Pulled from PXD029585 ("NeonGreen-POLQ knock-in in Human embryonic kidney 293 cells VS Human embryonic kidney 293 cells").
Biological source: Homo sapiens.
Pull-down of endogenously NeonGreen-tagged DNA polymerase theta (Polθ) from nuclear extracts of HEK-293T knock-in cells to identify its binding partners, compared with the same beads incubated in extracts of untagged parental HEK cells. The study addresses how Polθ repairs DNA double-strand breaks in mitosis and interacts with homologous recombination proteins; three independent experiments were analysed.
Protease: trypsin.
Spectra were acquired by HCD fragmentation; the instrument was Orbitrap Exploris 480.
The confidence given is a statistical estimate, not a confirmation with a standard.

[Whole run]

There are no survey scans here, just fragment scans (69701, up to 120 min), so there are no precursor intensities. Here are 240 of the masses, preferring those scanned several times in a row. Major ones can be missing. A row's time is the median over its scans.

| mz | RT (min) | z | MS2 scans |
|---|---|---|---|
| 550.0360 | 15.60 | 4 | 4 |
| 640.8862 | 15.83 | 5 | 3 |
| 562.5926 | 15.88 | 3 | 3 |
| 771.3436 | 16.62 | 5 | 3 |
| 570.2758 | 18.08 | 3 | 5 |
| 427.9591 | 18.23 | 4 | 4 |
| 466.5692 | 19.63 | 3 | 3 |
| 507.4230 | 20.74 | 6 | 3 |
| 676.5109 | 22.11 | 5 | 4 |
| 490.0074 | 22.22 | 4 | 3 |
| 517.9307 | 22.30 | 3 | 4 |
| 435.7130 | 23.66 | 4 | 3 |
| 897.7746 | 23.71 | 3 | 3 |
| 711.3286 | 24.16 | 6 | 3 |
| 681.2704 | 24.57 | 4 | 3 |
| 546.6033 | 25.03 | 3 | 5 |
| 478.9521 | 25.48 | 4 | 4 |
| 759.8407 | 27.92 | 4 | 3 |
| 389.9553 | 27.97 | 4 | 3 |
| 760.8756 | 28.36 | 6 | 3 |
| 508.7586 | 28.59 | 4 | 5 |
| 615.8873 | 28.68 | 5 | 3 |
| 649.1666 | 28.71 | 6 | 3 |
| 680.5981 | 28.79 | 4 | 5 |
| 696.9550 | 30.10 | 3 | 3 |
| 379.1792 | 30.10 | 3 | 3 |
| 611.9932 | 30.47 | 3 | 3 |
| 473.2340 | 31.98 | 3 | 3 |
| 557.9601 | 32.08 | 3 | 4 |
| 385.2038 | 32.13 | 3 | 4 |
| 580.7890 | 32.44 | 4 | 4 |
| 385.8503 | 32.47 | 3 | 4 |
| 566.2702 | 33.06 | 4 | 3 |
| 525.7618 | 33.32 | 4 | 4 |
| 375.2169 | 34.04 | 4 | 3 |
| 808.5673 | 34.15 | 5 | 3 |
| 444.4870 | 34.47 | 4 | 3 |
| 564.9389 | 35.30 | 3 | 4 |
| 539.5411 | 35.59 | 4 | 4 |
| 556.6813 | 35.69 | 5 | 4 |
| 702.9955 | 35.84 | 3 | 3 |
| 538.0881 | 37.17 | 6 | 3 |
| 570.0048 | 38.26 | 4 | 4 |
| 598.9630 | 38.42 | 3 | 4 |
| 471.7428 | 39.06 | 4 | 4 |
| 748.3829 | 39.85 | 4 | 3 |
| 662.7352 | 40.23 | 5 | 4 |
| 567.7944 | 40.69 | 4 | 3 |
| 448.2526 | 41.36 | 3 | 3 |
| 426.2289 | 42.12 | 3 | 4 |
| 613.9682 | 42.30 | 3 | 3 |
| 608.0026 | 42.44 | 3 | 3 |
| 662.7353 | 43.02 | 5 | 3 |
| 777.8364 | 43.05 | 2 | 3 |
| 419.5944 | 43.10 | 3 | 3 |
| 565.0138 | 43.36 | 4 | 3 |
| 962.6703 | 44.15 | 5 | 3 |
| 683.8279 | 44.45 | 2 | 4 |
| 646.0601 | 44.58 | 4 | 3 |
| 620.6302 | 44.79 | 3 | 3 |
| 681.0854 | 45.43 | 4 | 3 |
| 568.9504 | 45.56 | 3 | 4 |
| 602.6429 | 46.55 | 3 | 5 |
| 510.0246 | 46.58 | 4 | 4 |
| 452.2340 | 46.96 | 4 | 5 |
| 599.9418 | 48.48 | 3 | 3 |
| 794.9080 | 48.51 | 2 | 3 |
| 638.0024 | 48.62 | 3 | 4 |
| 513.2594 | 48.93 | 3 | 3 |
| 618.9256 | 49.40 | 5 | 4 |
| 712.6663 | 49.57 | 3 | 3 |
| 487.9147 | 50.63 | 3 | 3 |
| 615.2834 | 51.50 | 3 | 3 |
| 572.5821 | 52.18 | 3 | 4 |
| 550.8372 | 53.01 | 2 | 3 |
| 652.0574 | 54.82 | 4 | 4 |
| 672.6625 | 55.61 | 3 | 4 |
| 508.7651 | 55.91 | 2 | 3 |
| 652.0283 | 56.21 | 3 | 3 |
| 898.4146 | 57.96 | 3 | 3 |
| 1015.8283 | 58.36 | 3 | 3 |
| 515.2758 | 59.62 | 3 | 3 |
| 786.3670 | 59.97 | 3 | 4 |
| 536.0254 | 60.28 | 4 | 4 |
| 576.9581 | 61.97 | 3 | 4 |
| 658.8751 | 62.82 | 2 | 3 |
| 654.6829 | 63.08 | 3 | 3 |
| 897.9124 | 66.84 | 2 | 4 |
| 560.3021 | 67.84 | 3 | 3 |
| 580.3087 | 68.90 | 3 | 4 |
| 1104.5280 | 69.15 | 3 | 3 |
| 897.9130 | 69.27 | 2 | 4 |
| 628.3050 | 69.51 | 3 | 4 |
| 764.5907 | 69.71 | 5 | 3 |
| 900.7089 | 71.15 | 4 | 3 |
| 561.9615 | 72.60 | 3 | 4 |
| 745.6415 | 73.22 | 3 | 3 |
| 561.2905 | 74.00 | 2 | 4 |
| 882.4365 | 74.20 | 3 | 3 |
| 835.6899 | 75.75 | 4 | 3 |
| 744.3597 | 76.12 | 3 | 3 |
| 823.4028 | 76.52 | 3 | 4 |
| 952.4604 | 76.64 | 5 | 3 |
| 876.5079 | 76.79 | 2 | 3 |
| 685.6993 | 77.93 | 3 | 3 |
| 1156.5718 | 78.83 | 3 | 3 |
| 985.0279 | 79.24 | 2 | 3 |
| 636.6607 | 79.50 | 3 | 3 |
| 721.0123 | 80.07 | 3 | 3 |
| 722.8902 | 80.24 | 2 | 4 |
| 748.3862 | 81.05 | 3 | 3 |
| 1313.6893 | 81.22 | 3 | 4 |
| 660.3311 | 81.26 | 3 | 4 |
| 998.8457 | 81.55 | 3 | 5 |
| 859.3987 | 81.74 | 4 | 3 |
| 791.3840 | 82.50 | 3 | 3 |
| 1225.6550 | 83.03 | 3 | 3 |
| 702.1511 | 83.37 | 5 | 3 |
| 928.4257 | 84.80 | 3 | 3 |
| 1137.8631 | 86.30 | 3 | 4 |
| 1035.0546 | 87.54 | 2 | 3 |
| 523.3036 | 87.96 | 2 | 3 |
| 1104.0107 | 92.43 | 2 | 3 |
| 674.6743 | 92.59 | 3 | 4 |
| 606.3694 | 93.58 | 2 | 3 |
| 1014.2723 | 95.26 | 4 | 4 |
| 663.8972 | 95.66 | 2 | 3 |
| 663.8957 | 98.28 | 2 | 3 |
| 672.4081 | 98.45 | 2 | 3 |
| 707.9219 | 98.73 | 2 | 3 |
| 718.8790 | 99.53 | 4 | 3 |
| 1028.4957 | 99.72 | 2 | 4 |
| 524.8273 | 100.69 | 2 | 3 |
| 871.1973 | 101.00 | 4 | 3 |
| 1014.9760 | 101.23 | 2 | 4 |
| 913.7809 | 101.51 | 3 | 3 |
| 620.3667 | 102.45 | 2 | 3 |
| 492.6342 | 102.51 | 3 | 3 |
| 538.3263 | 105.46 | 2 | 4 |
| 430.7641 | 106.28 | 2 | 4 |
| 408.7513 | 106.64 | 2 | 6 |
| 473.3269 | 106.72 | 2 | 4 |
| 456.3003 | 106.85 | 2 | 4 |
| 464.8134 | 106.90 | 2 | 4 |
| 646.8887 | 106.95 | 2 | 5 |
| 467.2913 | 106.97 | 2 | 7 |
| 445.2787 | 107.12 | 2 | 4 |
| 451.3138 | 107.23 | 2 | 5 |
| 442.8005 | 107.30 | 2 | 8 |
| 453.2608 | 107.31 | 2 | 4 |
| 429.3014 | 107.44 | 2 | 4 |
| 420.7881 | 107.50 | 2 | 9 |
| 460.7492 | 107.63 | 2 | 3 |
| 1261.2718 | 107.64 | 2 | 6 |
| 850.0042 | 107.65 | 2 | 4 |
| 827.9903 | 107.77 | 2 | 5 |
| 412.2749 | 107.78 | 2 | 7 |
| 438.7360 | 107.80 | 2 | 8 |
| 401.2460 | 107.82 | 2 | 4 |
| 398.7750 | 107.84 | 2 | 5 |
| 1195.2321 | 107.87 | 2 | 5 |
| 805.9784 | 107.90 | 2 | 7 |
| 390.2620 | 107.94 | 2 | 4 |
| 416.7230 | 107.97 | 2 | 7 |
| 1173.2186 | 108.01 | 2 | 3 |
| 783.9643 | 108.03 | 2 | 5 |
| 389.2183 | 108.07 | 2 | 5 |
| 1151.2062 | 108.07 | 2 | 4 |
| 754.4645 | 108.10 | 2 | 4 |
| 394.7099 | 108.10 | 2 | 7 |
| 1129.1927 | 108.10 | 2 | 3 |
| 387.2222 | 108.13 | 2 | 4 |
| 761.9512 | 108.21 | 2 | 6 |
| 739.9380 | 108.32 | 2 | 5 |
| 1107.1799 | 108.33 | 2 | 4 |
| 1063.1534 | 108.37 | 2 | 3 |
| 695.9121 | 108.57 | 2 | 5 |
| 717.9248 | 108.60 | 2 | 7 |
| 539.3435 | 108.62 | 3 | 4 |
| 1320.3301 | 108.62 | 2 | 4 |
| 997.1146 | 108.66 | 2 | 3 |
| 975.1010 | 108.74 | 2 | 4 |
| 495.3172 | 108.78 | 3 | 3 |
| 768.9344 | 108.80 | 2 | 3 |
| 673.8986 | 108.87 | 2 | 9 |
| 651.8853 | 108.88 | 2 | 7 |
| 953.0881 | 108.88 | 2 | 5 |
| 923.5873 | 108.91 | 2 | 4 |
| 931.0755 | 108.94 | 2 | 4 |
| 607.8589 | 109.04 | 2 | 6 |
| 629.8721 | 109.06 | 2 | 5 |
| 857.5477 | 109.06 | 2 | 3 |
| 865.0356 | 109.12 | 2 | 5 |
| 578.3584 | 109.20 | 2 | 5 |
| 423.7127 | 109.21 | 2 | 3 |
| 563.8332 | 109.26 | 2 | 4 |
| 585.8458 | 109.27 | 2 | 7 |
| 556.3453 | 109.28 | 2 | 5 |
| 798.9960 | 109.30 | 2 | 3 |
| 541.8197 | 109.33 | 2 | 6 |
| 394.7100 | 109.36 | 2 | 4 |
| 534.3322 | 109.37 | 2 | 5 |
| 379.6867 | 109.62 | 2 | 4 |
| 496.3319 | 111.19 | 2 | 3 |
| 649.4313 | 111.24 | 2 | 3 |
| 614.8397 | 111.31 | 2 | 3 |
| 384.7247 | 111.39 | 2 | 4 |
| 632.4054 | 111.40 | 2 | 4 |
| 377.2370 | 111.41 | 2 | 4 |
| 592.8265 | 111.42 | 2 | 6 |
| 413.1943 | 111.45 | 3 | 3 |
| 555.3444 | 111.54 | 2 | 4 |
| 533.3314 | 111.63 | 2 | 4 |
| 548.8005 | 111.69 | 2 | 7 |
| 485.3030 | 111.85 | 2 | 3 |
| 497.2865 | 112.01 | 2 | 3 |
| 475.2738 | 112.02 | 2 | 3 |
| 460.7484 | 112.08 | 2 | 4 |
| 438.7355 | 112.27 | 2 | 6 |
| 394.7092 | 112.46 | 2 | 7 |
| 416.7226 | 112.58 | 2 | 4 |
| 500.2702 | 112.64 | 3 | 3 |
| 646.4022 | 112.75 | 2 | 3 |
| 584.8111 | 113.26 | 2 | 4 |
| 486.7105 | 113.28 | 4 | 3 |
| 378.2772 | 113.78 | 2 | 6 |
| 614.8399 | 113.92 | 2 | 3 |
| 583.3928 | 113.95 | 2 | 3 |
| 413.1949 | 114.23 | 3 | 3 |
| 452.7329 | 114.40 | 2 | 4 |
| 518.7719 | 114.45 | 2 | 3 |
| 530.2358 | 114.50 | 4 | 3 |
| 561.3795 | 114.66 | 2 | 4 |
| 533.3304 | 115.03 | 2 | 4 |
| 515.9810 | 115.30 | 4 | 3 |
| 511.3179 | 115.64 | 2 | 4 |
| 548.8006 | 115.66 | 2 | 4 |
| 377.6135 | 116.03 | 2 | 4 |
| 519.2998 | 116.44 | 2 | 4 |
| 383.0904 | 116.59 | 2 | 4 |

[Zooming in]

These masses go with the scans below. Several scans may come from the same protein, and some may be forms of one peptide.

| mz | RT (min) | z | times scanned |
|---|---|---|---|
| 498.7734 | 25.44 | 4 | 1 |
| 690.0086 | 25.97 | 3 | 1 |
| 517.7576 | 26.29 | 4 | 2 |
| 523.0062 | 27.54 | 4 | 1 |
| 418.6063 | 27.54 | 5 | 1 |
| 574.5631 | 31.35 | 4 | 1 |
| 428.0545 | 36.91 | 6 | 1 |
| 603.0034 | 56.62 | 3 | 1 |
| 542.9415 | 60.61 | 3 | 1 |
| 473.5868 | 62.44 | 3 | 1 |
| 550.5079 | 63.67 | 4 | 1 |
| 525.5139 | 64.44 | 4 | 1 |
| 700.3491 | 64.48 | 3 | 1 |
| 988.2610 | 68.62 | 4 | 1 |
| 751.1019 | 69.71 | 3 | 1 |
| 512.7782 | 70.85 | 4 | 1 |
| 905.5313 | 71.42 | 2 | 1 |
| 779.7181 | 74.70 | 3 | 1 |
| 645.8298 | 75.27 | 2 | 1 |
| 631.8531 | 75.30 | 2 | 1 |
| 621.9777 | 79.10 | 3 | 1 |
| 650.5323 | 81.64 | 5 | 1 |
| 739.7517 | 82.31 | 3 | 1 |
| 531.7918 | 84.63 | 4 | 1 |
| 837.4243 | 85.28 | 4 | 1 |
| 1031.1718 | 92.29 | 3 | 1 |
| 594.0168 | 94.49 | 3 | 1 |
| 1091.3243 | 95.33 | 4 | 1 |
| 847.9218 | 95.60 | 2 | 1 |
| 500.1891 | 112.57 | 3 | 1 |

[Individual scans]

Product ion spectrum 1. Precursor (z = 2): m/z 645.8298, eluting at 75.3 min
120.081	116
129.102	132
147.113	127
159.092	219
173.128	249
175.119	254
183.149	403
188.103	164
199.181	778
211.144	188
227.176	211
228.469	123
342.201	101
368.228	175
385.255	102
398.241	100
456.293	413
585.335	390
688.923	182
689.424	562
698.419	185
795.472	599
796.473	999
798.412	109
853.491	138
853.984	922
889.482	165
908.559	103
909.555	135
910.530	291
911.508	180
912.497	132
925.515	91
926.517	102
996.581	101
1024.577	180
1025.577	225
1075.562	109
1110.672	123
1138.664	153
What it could be:
1) NTWDCGLQILK 0.90
Fragment ions: [(129.10, "y1-H2O"), (147.11, "y1"), (159.09, "immonium W"), (188.10, "a2"), (889.48, "y8"), (1075.56, "y9")]
Probable co-eluting peptide: LLDVDNRVVLPIEAPIR, charge 3, m/z 644.71; its peaks: y1 175.12, b2 227.18, b3 342.20, y3 385.26, y4 456.29, y5 585.34, y6 698.42, y7 795.47, y8 908.56, b8 925.52, b9 1024.58

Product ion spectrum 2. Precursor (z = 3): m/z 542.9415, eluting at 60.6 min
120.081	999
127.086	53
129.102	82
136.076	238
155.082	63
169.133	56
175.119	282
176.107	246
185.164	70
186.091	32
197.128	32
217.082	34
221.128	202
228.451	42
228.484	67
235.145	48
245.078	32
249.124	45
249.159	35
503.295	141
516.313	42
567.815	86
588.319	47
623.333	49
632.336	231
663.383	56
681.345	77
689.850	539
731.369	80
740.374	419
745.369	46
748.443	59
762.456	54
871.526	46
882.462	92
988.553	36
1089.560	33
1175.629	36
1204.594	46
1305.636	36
What it could be:
1) FTDEESRVFLLDR 0.99
Fragment ions: [(120.08, "immonium F"), (175.12, "y1"), (217.08, "int. TD"), (221.13, "a2"), (245.08, "int. DE"), (249.12, "b2"), (503.30, "y8(2+)"), (516.31, "y4"), (567.82, "y9(2+)"), (623.33, "y10-H2O(2+)"), (632.34, "y10(2+)"), (663.38, "y5"), (689.85, "y11(2+)"), (731.37, "y12-H2O(2+)"), (740.37, "y12(2+)"), (762.46, "y6"), (988.55, "y8-NH3")]

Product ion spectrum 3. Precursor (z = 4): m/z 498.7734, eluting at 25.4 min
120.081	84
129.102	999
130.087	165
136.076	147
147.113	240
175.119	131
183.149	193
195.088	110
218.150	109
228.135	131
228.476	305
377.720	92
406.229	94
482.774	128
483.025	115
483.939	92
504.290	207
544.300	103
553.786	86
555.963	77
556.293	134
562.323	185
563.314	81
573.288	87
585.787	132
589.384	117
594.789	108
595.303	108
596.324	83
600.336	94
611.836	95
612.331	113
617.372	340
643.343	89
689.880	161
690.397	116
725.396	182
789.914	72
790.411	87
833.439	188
What it could be:
1) VQVSEAGVHRPHVGGIHGR 0.90
Fragment ions: [(175.12, "y1"), (228.14, "b2"), (483.94, "y14(3+)"), (555.96, "y16(3+)"), (556.29, "y16(3+)+i"), (596.32, "y6"), (611.84, "y11(2+)"), (689.88, "y13(2+)"), (725.40, "y14(2+)"), (789.91, "y15(2+)"), (790.41, "y15(2+)+i"), (833.44, "y16(2+)")]

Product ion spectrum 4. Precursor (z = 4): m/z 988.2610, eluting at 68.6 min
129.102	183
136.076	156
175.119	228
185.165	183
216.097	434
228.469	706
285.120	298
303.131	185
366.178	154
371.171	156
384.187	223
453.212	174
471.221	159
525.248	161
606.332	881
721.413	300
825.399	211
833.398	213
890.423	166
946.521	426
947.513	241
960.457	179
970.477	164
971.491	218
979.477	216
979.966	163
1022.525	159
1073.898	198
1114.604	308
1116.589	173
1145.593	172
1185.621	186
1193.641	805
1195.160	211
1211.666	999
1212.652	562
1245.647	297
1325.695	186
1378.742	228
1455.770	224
What it could be:
1) SQSVSVSGPGPGPGPGLCPGPNVLLNQQNPPAPQPQHLAR 0.90
Fragment ions: [(175.12, "y1"), (216.10, "b2"), (285.12, "b3-H2O"), (303.13, "b3"), (366.18, "int. PGPN"), (371.17, "int. NQQ"), (384.19, "b4-H2O"), (471.22, "b5-H2O"), (525.25, "int. PGPGLC"), (606.33, "y11(2+)"), (721.41, "y6"), (946.52, "y8"), (1114.60, "y10"), (1116.59, "y20(2+)"), (1193.64, "y22(2+)"), (1211.67, "y11"), (1245.65, "y38(3+)"), (1325.70, "y12"), (1378.74, "y26(2+)"), (1455.77, "y28(2+)")]

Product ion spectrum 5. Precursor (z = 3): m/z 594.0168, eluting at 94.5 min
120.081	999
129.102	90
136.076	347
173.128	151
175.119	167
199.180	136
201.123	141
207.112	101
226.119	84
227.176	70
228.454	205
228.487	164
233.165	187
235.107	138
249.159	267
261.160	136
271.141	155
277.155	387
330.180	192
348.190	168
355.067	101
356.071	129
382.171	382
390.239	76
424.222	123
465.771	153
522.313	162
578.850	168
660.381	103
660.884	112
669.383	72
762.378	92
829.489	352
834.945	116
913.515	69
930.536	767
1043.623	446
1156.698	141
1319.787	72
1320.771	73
What it could be:
1) LSFLYLITGNLEKLR 0.99
Fragment ions: [(120.08, "immonium F"), (136.08, "immonium Y"), (173.13, "a2"), (175.12, "y1"), (199.18, "int. LI-CO"), (201.12, "b2"), (207.11, "int. SF-CO"), (227.18, "int. LI"), (233.17, "int. FL-CO"), (235.11, "int. SF"), (249.16, "int. LY-CO"), (261.16, "int. FL"), (277.16, "int. LY"), (330.18, "b3-H2O"), (348.19, "b3"), (390.24, "int. LYL"), (424.22, "int. FLY"), (465.77, "y8(2+)"), (522.31, "y9(2+)"), (578.85, "y10(2+)"), (660.38, "y11(2+)"), (660.88, "y11(2+)+i"), (829.49, "y7"), (913.52, "y8-NH3"), (930.54, "y8"), (1043.62, "y9"), (1156.70, "y10")]

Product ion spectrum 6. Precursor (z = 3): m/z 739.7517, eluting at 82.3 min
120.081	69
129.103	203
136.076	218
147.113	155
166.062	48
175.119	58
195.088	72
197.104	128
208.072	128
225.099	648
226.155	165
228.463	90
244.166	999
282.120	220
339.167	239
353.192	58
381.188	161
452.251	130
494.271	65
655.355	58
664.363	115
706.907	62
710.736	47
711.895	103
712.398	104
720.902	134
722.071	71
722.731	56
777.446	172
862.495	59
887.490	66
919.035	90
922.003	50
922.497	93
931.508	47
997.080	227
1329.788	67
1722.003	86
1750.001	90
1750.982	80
What it could be:
1) SHGVLGLYRGLSSLLYGSIPK 0.90
Fragment ions: [(129.10, "y1-H2O"), (136.08, "immonium Y"), (147.11, "y1"), (195.09, "int. HG"), (197.10, "a2"), (225.10, "b2"), (226.16, "y2-H2O"), (244.17, "y2"), (282.12, "b3"), (353.19, "a4"), (381.19, "b4"), (494.27, "b5"), (655.36, "b13-H2O(2+)"), (664.36, "y6"), (711.90, "b14-H2O(2+)"), (712.40, "b14-H2O(2+)+i"), (720.90, "b14(2+)"), (777.45, "y7"), (862.50, "y16(2+)"), (887.49, "b17(2+)"), (919.04, "y17(2+)"), (922.00, "b18-H2O(2+)"), (922.50, "b18-NH3(2+)"), (997.08, "y19(2+)")]

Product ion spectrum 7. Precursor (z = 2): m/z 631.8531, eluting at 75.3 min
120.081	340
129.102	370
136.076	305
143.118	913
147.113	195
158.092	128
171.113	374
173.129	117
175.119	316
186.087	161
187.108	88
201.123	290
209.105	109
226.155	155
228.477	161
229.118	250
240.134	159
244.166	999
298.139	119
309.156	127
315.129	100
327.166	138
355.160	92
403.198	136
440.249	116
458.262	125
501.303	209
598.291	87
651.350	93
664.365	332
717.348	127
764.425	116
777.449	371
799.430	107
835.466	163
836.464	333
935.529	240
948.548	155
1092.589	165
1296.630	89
Compared with scan 6, this peptide measures about 954.54 Da lighter. The peaks in common include scan 6's y1, y2, y6 and y7.
What it could be:
1) GLSS(fo)LLYGSIPK 0.85
Fragment ions: [(129.10, "y1-H2O"), (136.08, "immonium Y"), (143.12, "a2"), (147.11, "y1"), (171.11, "b2"), (173.13, "int. LS-CO"), (201.12, "int. LS"), (226.16, "y2-H2O"), (229.12, "int. S(fo)L"), (240.13, "b3-H2O"), (244.17, "y2"), (355.16, "b4-H2O"), (501.30, "y5"), (664.37, "y6"), (777.45, "y7"), (1092.59, "y10")]

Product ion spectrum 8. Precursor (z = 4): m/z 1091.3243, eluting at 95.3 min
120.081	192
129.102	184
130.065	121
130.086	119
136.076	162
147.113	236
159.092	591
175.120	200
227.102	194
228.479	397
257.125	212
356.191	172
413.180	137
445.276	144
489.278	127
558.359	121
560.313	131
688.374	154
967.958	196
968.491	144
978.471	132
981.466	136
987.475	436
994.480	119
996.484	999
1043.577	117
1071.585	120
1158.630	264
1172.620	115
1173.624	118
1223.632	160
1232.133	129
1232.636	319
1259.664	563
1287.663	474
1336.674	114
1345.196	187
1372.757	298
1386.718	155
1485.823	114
What it could be:
1) QQVPFAKPLPTFAKPTAEPGQDNPEWLISEDWALLQAVK with an M+2 precursor 0.90
Fragment ions: [(120.08, "immonium F"), (129.10, "y1-H2O"), (130.09, "y1-NH3"), (147.11, "y1"), (159.09, "immonium W"), (257.13, "b2"), (356.19, "b3"), (413.18, "int. PEW"), (445.28, "y4"), (558.36, "y5"), (1043.58, "y9"), (1172.62, "y10"), (1173.62, "y10+i"), (1223.63, "b23-NH3(2+)"), (1232.13, "b23(2+)"), (1232.64, "b23(2+)+i"), (1259.66, "y11"), (1336.67, "b25-NH3(2+)"), (1345.20, "b25(2+)"), (1372.76, "y12"), (1485.82, "y13")]

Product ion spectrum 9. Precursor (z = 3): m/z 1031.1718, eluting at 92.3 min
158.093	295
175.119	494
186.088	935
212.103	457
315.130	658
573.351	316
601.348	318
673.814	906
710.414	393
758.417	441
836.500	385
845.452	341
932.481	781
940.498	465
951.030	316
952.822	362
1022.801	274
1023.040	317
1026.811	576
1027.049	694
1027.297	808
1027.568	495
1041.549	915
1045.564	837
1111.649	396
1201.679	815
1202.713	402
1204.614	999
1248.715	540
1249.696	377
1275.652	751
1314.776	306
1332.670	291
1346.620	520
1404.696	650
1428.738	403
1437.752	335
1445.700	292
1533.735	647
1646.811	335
What it could be:
1) NAEIGNKDFELDVLEEAYTTEHWLVR 0.99
Fragment ions: [(158.09, "a2"), (175.12, "y1"), (186.09, "b2"), (315.13, "b3"), (573.35, "y4"), (673.81, "b12(2+)"), (710.41, "y5"), (940.50, "y7"), (1041.55, "y8"), (1204.61, "y9"), (1275.65, "y10"), (1346.62, "b12"), (1404.70, "y11"), (1445.70, "b13"), (1533.74, "y12"), (1646.81, "y13")]

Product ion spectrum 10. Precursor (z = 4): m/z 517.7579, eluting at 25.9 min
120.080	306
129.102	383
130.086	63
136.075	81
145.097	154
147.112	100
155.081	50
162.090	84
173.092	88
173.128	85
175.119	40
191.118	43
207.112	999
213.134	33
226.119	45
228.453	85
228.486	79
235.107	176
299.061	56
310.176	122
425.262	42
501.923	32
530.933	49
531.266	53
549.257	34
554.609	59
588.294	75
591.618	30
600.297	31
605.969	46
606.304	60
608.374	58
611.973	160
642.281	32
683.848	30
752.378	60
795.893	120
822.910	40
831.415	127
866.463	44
What it could be:
1) SFATASHRNTEEEGLKYK 0.99
Fragment ions: [(120.08, "immonium F"), (129.10, "y1-H2O"), (130.09, "y1-NH3"), (136.08, "immonium Y"), (145.10, "int. AT-CO"), (147.11, "y1"), (155.08, "int. AT-H2O"), (173.09, "int. AT"), (207.11, "a2"), (235.11, "b2"), (310.18, "y2"), (501.92, "y12(3+)"), (530.93, "y13(3+)"), (531.27, "y13(3+)+i"), (554.61, "y14(3+)"), (588.29, "y15(3+)"), (608.37, "y5"), (611.97, "y16(3+)"), (683.85, "y11(2+)"), (752.38, "y12(2+)"), (795.89, "y13(2+)"), (831.42, "y14(2+)"), (866.46, "y7")]

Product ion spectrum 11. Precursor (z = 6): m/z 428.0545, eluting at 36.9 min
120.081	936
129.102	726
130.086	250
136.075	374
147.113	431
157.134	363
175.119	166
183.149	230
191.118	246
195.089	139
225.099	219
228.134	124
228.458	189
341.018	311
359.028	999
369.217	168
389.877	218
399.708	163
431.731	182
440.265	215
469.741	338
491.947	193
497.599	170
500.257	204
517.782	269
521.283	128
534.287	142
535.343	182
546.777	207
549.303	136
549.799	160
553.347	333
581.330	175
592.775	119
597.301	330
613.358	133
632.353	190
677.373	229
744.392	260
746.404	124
What it could be:
1) AFSHSSNLTQHQLLHTGERPFR 0.60
Fragment ions: [(120.08, "immonium F"), (175.12, "y1"), (191.12, "a2"), (431.73, "y7(2+)"), (497.60, "y12(3+)"), (500.26, "y8(2+)"), (677.37, "y11(2+)")]

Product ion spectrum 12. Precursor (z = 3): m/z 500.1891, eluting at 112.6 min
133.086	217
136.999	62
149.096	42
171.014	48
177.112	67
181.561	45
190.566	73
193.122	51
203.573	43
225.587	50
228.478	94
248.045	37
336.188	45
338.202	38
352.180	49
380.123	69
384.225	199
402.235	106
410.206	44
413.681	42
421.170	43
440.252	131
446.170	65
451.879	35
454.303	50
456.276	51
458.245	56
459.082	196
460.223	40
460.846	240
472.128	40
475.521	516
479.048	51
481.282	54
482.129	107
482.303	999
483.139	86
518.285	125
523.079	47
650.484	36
What it could be: not identified

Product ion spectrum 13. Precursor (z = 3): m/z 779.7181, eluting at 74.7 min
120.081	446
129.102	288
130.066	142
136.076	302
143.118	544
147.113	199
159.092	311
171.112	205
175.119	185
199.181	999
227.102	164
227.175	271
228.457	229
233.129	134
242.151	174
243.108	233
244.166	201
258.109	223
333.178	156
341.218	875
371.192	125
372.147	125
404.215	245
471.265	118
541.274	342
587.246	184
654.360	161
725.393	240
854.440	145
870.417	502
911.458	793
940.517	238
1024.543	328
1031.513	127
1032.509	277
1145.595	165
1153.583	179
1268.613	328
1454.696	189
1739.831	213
What it could be:
1) LLGGQEPSTWDELGEALHAGEK 0.99
Fragment ions: [(129.10, "y1-H2O"), (130.07, "y2-NH3(2+)"), (143.12, "int. LG-CO"), (147.11, "y1"), (159.09, "immonium W"), (171.11, "int. LG"), (199.18, "a2"), (227.10, "int. EP"), (227.18, "b2"), (243.11, "int. GGQ"), (258.11, "int. QE"), (333.18, "y3"), (341.22, "b4"), (371.19, "int. LGEA"), (404.22, "y4"), (541.27, "y5"), (587.25, "int. PSTWD"), (654.36, "y6"), (725.39, "y7"), (854.44, "y8"), (870.42, "y16(2+)"), (911.46, "y9"), (1024.54, "y10"), (1153.58, "y11"), (1268.61, "y12"), (1454.70, "y13"), (1739.83, "y16")]

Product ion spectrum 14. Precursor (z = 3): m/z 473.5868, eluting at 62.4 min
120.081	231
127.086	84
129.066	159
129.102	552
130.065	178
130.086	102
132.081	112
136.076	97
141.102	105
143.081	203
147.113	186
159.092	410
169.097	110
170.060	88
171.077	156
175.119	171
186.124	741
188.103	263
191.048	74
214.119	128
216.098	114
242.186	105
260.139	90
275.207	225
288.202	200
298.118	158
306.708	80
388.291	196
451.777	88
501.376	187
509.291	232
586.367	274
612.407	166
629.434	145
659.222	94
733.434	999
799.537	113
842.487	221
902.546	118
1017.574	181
What it could be:
1) NTWDCGLQILKK 0.99
Fragment ions: [(129.10, "y1-H2O"), (130.09, "y1-NH3"), (147.11, "y1"), (159.09, "immonium W"), (188.10, "a2"), (216.10, "b2"), (275.21, "y2"), (306.71, "y5-NH3(2+)"), (388.29, "y3"), (451.78, "y8(2+)"), (501.38, "y4"), (509.29, "y9(2+)"), (612.41, "y5-NH3"), (629.43, "y5"), (659.22, "b6-H2O"), (799.54, "y7"), (902.55, "y8"), (1017.57, "y9")]

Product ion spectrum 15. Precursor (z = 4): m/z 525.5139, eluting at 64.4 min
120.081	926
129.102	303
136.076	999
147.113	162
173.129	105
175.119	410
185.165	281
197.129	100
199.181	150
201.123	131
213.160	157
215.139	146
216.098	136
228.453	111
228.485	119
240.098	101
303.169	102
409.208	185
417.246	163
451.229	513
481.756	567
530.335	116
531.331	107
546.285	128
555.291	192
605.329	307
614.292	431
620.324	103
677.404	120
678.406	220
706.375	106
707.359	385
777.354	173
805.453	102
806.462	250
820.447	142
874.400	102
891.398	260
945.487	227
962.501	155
What it could be:
1) HKQPALTADFVNYYFER 0.90
Fragment ions: [(120.08, "immonium F"), (136.08, "immonium Y"), (175.12, "y1"), (197.13, "int. LT-H2O"), (215.14, "int. LT"), (451.23, "y3"), (481.76, "b9(2+)"), (546.29, "b10-H2O(2+)"), (555.29, "b10(2+)"), (614.29, "y4"), (777.35, "y5"), (891.40, "y6"), (945.49, "b9-NH3"), (962.50, "b9")]

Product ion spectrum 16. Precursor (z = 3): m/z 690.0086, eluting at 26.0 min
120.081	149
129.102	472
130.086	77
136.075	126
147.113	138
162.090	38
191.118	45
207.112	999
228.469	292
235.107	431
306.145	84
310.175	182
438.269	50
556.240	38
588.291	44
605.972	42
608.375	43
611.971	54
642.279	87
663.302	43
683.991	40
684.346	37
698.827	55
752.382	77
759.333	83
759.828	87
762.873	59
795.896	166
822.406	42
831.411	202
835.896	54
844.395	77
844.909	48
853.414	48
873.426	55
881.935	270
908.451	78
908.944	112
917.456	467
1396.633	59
Same neutral mass as scan 10, at another charge and at about the same time. The peaks in common include scan 10's y1, y2, y5, y12(2+), y13(2+), y14(2+), y15(3+) and y16(3+).
What it could be:
1) SFATASHRNTEEEGLKYK 0.99
Fragment ions: [(120.08, "immonium F"), (129.10, "y1-H2O"), (130.09, "y1-NH3"), (136.08, "immonium Y"), (147.11, "y1"), (207.11, "a2"), (235.11, "b2"), (306.15, "b3"), (310.18, "y2"), (438.27, "y3"), (588.29, "y15(3+)"), (608.38, "y5"), (611.97, "y16(3+)"), (752.38, "y12(2+)"), (759.33, "b14(2+)"), (759.83, "b14(2+)+i"), (795.90, "y13(2+)"), (822.41, "y14-H2O(2+)"), (831.41, "y14(2+)"), (873.43, "y15-NH3(2+)"), (881.94, "y15(2+)"), (908.45, "y16-H2O(2+)"), (908.94, "y16-NH3(2+)"), (917.46, "y16(2+)")]

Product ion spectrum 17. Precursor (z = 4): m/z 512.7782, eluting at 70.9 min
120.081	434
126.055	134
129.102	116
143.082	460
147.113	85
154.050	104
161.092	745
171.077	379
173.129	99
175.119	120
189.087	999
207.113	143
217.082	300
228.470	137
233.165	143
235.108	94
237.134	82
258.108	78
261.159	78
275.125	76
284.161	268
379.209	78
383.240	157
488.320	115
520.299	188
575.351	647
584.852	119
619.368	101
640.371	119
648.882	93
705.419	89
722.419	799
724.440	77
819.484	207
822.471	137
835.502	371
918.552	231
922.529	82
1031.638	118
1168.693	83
What it could be:
1) STSESFIQHIVSLVHHVK 0.99
Fragment ions: [(120.08, "immonium F"), (129.10, "y1-H2O"), (147.11, "y1"), (161.09, "a2"), (171.08, "b2-H2O"), (189.09, "b2"), (207.11, "int. SF-CO"), (217.08, "int. SE"), (233.17, "int. FI-CO"), (235.11, "int. SF"), (237.13, "int. VH"), (258.11, "b3-H2O"), (261.16, "int. FI"), (275.13, "int. HH"), (379.21, "int. IQH"), (383.24, "y3"), (520.30, "y4"), (584.85, "y10(2+)"), (619.37, "y5"), (640.37, "y11-NH3(2+)"), (648.88, "y11(2+)"), (705.42, "y12(2+)"), (819.48, "y7"), (822.47, "y14(2+)"), (918.55, "y8"), (1031.64, "y9"), (1168.69, "y10")]

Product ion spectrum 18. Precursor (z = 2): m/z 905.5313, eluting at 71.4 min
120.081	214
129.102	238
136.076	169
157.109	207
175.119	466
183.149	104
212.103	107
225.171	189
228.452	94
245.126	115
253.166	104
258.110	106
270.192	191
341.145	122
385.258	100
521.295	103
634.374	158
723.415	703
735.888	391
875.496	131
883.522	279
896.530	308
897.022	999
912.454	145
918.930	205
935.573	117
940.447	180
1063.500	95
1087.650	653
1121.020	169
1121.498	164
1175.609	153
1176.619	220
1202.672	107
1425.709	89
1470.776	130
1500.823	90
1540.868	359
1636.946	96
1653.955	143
What it could be:
1) RLPGAIDVIGQTITISR 0.90
Fragment ions: [(157.11, "y1-H2O"), (175.12, "y1"), (245.13, "y2-NH3"), (253.17, "b2-NH3"), (270.19, "b2"), (723.42, "b7"), (875.50, "y8"), (896.53, "precursor-H2O(2+)"), (897.02, "precursor-NH3(2+)"), (935.57, "b9"), (1087.65, "y10"), (1202.67, "y11"), (1540.87, "y15"), (1653.96, "y16")]

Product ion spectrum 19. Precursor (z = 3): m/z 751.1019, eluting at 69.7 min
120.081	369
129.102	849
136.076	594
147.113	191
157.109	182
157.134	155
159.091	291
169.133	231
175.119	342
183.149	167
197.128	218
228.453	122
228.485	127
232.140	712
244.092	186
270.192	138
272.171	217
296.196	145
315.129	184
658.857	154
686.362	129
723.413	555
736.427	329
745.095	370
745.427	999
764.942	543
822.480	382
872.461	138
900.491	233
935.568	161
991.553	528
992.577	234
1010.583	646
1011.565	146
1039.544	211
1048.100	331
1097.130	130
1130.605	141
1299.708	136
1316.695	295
Compared with scan 18, this peptide measures about 441.24 Da heavier. Recurring here: scan 18's b2, b7, b9 and y1.
What it could be:
1) RLPGAIDVIGQTITISRVEGR 0.90
Fragment ions: [(157.11, "y1-H2O"), (175.12, "y1"), (232.14, "y2"), (270.19, "b2"), (686.36, "y6-NH3"), (723.41, "b7"), (745.10, "precursor-H2O(3+)"), (745.43, "precursor-NH3(3+)"), (764.94, "y14(2+)"), (822.48, "b8"), (900.49, "y8-NH3"), (935.57, "b9"), (991.55, "y19(2+)"), (992.58, "b10"), (1010.58, "b19(2+)"), (1048.10, "y20(2+)"), (1299.71, "y12-NH3")]

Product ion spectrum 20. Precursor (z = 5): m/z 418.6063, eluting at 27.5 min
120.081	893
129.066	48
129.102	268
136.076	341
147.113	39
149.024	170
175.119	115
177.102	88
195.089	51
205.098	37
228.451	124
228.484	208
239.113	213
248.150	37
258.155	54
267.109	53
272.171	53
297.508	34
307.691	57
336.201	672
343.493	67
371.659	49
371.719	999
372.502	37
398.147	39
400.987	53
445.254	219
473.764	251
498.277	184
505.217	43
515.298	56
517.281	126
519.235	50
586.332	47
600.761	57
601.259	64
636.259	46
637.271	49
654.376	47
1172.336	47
What it could be:
1) THHEMKEYSGFAGVSRPR 0.99
Fragment ions: [(120.08, "immonium F"), (129.07, "int. AG"), (136.08, "immonium Y"), (175.12, "y1"), (177.10, "int. GF-CO"), (205.10, "int. GF"), (239.11, "b2"), (248.15, "y7(3+)"), (258.16, "y4(2+)"), (267.11, "int. HE"), (272.17, "y2"), (307.69, "y5(2+)"), (336.20, "y6(2+)"), (371.72, "y7(2+)"), (398.15, "int. HEM"), (445.25, "y8(2+)"), (473.76, "y9(2+)"), (498.28, "y4-NH3"), (505.22, "b4"), (515.30, "y4"), (517.28, "y10(2+)"), (600.76, "b10(2+)"), (601.26, "b10(2+)+i"), (636.26, "b5"), (654.38, "y6-NH3")]

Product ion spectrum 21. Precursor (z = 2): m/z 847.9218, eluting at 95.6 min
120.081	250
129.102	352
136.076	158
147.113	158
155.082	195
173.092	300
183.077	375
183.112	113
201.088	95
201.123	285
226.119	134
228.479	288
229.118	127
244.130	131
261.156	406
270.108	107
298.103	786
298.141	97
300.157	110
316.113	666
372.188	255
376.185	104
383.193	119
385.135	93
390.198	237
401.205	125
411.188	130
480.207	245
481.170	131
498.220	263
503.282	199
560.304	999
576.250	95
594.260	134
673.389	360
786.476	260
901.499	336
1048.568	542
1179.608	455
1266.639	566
What it could be:
1) EADLSMFDLIGLENK 0.99
Fragment ions: [(120.08, "immonium F"), (129.10, "y1-H2O"), (147.11, "y1"), (173.09, "a2"), (183.08, "b2-H2O"), (183.11, "int. LS-H2O"), (201.09, "b2"), (201.12, "int. LS"), (229.12, "int. DL"), (244.13, "y2-NH3"), (261.16, "y2"), (298.10, "b3-H2O"), (300.16, "int. ADL"), (316.11, "b3"), (372.19, "y3-H2O"), (376.19, "int. FDL"), (390.20, "y3"), (411.19, "b4-H2O"), (498.22, "b5-H2O"), (503.28, "y4"), (560.30, "y5"), (673.39, "y6"), (786.48, "y7"), (901.50, "y8"), (1048.57, "y9"), (1179.61, "y10"), (1266.64, "y11")]

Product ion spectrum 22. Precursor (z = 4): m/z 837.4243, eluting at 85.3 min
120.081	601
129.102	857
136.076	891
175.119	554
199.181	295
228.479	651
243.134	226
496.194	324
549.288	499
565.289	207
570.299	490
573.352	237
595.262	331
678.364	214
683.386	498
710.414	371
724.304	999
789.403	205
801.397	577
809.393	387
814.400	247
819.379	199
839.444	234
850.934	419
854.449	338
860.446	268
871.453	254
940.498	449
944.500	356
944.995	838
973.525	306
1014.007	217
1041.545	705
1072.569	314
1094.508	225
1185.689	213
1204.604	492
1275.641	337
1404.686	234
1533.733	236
Against scan 9, this peptide measures about 255.17 Da heavier. Shared peaks include that scan's y4, y5, y7, y8, y9, y10, y11 and y12. Shifted by that mass, divided by the ion's charge: that scan's b3 to 570.30 (b5 here), b12(2+) to 801.40 (b14(2+) here).
What it could be:
1) VRNAEIGNKDFELDVLEEAYTTEHWLVR 0.99
Fragment ions: [(120.08, "b2-NH3(2+)"), (136.08, "immonium Y"), (175.12, "y1"), (243.13, "int. EI"), (549.29, "b10(2+)"), (570.30, "b5"), (573.35, "y4"), (683.39, "b6"), (710.41, "y5"), (801.40, "b14(2+)"), (839.44, "y6"), (850.93, "b15(2+)"), (854.45, "b8"), (940.50, "y7"), (1041.55, "y8"), (1204.60, "y9"), (1275.64, "y10"), (1404.69, "y11"), (1533.73, "y12")]

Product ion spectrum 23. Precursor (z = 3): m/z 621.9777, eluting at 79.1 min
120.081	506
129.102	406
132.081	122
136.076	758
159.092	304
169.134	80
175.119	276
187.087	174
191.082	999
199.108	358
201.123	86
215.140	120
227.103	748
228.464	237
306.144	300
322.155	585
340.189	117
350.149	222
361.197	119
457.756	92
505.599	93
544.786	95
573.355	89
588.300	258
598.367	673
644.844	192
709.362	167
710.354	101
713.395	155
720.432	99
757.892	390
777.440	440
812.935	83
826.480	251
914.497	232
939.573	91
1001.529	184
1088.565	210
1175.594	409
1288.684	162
What it could be:
1) YWPEISSSHGFLVWR 0.99
Fragment ions: [(120.08, "immonium F"), (136.08, "immonium Y"), (159.09, "immonium W"), (175.12, "y1"), (199.11, "int. PE-CO"), (201.12, "int. IS"), (227.10, "int. PE"), (322.16, "a2"), (340.19, "int. PEI"), (350.15, "b2"), (361.20, "y2"), (457.76, "y7(2+)"), (505.60, "y13(3+)"), (544.79, "y9(2+)"), (573.36, "y4"), (588.30, "y10(2+)"), (644.84, "y11(2+)"), (709.36, "y12(2+)"), (757.89, "y13(2+)"), (777.44, "y6"), (914.50, "y7"), (1001.53, "y8"), (1088.57, "y9"), (1175.59, "y10"), (1288.68, "y11")]

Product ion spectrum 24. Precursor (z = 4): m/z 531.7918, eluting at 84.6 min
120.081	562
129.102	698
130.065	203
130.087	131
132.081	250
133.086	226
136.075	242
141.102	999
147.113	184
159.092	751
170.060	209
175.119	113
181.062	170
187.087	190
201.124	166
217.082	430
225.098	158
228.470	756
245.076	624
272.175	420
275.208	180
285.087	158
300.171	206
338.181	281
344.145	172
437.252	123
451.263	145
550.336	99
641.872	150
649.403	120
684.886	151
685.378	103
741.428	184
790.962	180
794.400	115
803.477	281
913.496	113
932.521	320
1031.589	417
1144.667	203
What it could be:
1) LWDEVLSHLVEGPNFLKK 0.99
Fragment ions: [(120.08, "immonium F"), (129.10, "y1-H2O"), (130.09, "y1-NH3"), (147.11, "y1"), (159.09, "immonium W"), (272.18, "a2"), (275.21, "y2"), (300.17, "b2"), (338.18, "int. LSH"), (344.15, "int. DEV"), (437.25, "int. VLSH"), (451.26, "int. LSHL"), (649.40, "y5"), (684.89, "y12(2+)"), (741.43, "y13(2+)"), (790.96, "y14(2+)"), (803.48, "y7"), (932.52, "y8"), (1031.59, "y9"), (1144.67, "y10")]

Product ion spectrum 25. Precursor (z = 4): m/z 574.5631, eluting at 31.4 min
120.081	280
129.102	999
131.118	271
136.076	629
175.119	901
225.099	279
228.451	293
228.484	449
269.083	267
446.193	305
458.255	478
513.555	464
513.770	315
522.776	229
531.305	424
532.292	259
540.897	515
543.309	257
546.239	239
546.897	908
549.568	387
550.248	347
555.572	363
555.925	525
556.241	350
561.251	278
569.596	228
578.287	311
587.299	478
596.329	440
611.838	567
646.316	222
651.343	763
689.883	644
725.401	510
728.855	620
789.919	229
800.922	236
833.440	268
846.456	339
Against scan 3, the neutral mass is about 303.16 Da heavier. Shared peaks include scan 3's y1, y6, y11(2+), y13(2+), y14(2+), y15(2+) and y16(2+). Shifted by that mass: that scan's b2 to 531.31 (b4 here).
What it could be:
1) FRVQVSEAGVHRPHVGGIHGR 0.99
Fragment ions: [(120.08, "immonium F"), (175.12, "y1"), (531.31, "b4"), (543.31, "y10(2+)"), (596.33, "y6"), (611.84, "y11(2+)"), (689.88, "y13(2+)"), (725.40, "y14(2+)"), (789.92, "y15(2+)"), (800.92, "b14(2+)"), (833.44, "y16(2+)"), (846.46, "b7")]

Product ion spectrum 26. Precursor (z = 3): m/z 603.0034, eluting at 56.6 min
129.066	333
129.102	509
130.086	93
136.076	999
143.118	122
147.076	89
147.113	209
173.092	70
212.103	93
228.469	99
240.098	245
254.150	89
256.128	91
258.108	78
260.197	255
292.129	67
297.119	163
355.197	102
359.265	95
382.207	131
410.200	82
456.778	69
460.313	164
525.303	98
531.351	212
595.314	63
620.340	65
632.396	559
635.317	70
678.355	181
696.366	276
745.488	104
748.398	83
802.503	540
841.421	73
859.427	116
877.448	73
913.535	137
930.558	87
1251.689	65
What it could be:
1) EQGLKGTYQGLTATVLK 0.99
Fragment ions: [(129.10, "y1-H2O"), (130.09, "y1-NH3"), (136.08, "immonium Y"), (147.11, "y1"), (173.09, "int. TA"), (240.10, "b2-H2O"), (258.11, "b2"), (260.20, "y2"), (292.13, "int. YQ"), (297.12, "b3-H2O"), (359.27, "y3"), (410.20, "b4-H2O"), (456.78, "y9-H2O(2+)"), (460.31, "y4"), (531.35, "y5"), (595.31, "b6-H2O"), (632.40, "y6"), (696.37, "b7-H2O"), (745.49, "y7"), (802.50, "y8"), (859.43, "b8-H2O"), (877.45, "b8"), (913.54, "y9-NH3"), (930.56, "y9"), (1251.69, "y12")]

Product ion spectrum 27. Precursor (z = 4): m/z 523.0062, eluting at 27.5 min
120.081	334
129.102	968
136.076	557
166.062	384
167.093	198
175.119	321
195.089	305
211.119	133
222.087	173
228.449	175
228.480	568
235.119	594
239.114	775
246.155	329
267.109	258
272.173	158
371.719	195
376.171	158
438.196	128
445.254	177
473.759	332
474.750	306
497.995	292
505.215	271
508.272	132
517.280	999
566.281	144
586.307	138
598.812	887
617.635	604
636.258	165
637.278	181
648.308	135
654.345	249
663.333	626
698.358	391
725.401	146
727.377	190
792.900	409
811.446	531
Same neutral mass as scan 20, at another charge and at about the same time. Shared peaks include scan 20's b4, b5, y1, y2, y7(2+), y8(2+), y9(2+) and y10(2+).
What it could be:
1) THHEMKEYSGFAGVSRPR 0.99
Fragment ions: [(120.08, "immonium F"), (136.08, "immonium Y"), (175.12, "y1"), (211.12, "a2"), (239.11, "b2"), (267.11, "int. HE"), (272.17, "y2"), (371.72, "y7(2+)"), (376.17, "b3"), (438.20, "b7-H2O(2+)"), (445.25, "y8(2+)"), (473.76, "y9(2+)"), (505.22, "b4"), (508.27, "y10-H2O(2+)"), (517.28, "y10(2+)"), (598.81, "y11(2+)"), (617.64, "y16(3+)"), (636.26, "b5"), (663.33, "y12(2+)"), (725.40, "y7-NH3"), (727.38, "y13(2+)"), (792.90, "y14(2+)")]

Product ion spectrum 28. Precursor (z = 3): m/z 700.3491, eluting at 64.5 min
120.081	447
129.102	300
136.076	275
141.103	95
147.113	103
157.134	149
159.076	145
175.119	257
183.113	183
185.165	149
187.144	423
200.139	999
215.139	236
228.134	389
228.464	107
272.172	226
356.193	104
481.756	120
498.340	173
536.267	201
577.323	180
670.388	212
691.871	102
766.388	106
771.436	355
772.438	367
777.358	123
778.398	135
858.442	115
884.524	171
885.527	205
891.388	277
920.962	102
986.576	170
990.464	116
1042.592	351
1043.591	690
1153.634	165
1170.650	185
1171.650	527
The same neutral mass as scan 15, in a different charge state and at about the same time. Shared peaks include that scan's b9(2+), y1, y5 and y6.
What it could be:
1) HKQPALTADFVNYYFER 0.90
Fragment ions: [(120.08, "immonium F"), (136.08, "immonium Y"), (175.12, "y1"), (481.76, "b9(2+)"), (777.36, "y5"), (891.39, "y6"), (990.46, "y7")]
Probable co-eluting peptide: NIQGTITGDILPR, charge 2, m/z 699.39; its peaks: b2 228.13, y2 272.17, b3 356.19, y4 498.34, y6 670.39, y7 771.44, y8 884.52, y10 1042.59, y11 1170.65

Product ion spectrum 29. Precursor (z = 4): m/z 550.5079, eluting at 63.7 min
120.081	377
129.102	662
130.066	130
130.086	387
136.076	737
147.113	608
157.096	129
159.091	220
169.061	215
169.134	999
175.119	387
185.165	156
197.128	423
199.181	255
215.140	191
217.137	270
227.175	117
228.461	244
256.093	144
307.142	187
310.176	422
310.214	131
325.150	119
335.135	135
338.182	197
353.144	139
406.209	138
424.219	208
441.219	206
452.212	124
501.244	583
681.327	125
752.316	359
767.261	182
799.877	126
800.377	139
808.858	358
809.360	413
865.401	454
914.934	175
What it could be:
1) EGSPVLLNCLMYKM(ox)CYYR 0.55
2) EGSPVLLNCLM(ox)YKMCYYR 0.35
The peaks do not settle the modification site.
Fragment ions for the first candidate: [(136.08, "immonium Y"), (169.06, "b2-H2O"), (175.12, "y1"), (256.09, "b3-H2O"), (310.21, "int. PVL"), (338.18, "y2"), (353.14, "b4-H2O"), (452.21, "b5-H2O"), (501.24, "y3"), (752.32, "y11(2+)"), (808.86, "y12(2+)"), (809.36, "y12(2+)+i"), (865.40, "y13(2+)"), (914.93, "y14(2+)")]

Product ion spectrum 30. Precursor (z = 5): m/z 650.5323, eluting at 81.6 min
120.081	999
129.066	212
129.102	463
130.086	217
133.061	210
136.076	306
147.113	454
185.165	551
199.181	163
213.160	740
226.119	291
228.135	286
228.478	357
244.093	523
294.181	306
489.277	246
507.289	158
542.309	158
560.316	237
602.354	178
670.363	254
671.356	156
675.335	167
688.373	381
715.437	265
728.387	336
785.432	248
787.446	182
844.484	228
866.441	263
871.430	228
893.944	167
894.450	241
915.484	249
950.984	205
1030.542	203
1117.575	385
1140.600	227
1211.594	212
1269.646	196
What it could be:
1) DHDRFWVLAAHPNLNLFAAGHDGGMIVFK 0.90
Fragment ions: [(120.08, "immonium F"), (129.10, "y1-H2O"), (130.09, "y1-NH3"), (147.11, "y1"), (294.18, "y2"), (675.34, "y13(2+)"), (866.44, "y8"), (871.43, "b24(3+)"), (893.94, "b15(2+)"), (894.45, "b15(2+)+i"), (950.98, "y18(2+)"), (1211.59, "b10")]
Probable co-eluting peptide: LVLPAPQISDAELQEVVK, charge 3, m/z 650.37; its peaks: b2 213.16, y5 602.35, y6 715.44, y9 1030.54, y10 1117.58

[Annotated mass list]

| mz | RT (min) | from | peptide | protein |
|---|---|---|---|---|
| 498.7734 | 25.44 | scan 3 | VQVSEAGVHRPHVGGIHGR | UHRF2 |
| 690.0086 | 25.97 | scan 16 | SFATASHRNTEEEGLKYK | BCLAF1 |
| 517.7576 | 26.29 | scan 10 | SFATASHRNTEEEGLKYK | BCLAF1 |
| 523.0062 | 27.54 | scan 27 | THHEMKEYSGFAGVSRPR | BCLAF1 |
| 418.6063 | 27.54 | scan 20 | THHEMKEYSGFAGVSRPR | BCLAF1 |
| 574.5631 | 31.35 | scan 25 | FRVQVSEAGVHRPHVGGIHGR | UHRF2 |
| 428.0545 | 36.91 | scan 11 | AFSHSSNLTQHQLLHTGERPFR (uncertain) | ZNF324, if the peptide is right |
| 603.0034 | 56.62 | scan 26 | EQGLKGTYQGLTATVLK | SLC25A1 |
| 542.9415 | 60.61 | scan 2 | FTDEESRVFLLDR | BCLAF1 |
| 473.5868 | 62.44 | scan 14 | NTWDCGLQILKK | SLC25A1 |
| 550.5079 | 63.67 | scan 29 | EGSPVLLNCLMYKM(ox)CYYR (site uncertain) | STT3A |
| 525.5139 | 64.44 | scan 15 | HKQPALTADFVNYYFER | PHF14 |
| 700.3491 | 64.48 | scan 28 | HKQPALTADFVNYYFER | PHF14 |
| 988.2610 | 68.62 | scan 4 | SQSVSVSGPGPGPGPGLCPGPNVLLNQQNPPAPQPQHLAR | CSTF2T |
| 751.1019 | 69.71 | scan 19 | RLPGAIDVIGQTITISRVEGR | FIP1L1 |
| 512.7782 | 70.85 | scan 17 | STSESFIQHIVSLVHHVK | BCLAF1 |
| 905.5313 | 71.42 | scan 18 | RLPGAIDVIGQTITISR | FIP1L1 |
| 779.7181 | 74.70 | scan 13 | LLGGQEPSTWDELGEALHAGEK | ZNF324 (or a close relative) |
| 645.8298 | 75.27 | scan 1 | NTWDCGLQILK | SLC25A1 |
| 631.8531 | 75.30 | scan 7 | GLSS(fo)LLYGSIPK | SLC25A1 |
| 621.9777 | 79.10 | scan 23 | YWPEISSSHGFLVWR | UHRF2 |
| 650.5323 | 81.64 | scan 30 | DHDRFWVLAAHPNLNLFAAGHDGGMIVFK | COPA |
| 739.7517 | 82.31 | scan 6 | SHGVLGLYRGLSSLLYGSIPK | SLC25A1 |
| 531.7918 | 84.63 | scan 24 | LWDEVLSHLVEGPNFLKK | UHRF2 |
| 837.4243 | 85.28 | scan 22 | VRNAEIGNKDFELDVLEEAYTTEHWLVR | STT3A |
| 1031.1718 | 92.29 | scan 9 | NAEIGNKDFELDVLEEAYTTEHWLVR | STT3A |
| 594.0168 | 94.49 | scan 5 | LSFLYLITGNLEKLR | COPA |
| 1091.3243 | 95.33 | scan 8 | QQVPFAKPLPTFAKPTAEPGQDNPEWLISEDWALLQAVK with an M+2 precursor | EP400 |
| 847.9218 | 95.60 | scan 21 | EADLSMFDLIGLENK | EP400 |
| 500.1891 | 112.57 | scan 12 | not assigned | - |

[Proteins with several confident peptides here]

- Scans 1, 6, 7, 14 and 26: 5 peptides of Tricarboxylate transport protein, mitochondrial (SLC25A1, P53007). These scans cover residues 77-97, 174-190 and 258-269 of its 311 residues.
- Scans 2, 10, 16, 17, 20 and 27: 4 peptides of Bcl-2-associated transcription factor 1 (BCLAF1, Q9NYF8). These scans cover residues 340-352, 422-439, 600-617 and 779-796 of its 920 residues.
- Scans 3, 23, 24 and 25: 4 peptides of E3 ubiquitin-protein ligase UHRF2 (UHRF2, Q96PU4). These scans cover residues 461-481, 593-607 and 709-726 of its 802 residues.
- Scans 5 and 30: 2 peptides of Coatomer subunit alpha (COPA, P53621). These scans cover residues 290-318 and 703-717 of its 1224 residues.
- Scans 8 and 21: 2 peptides of E1A-binding protein p400 (EP400, Q96L91). These scans cover residues 1407-1421 and 2343-2381 of its 3159 residues.
- Scans 9, 22 and 29: 3 peptides of Dolichyl-diphosphooligosaccharide--protein glycosyltransferase subunit STT3A (STT3A, P46977). These scans cover residues 629-646 and 663-690 of its 705 residues.
- Scans 18 and 19: 2 peptides of Pre-mRNA 3'-end-processing factor FIP1 (FIP1L1, Q6UN15). These scans cover residues 309-329 of its 594 residues.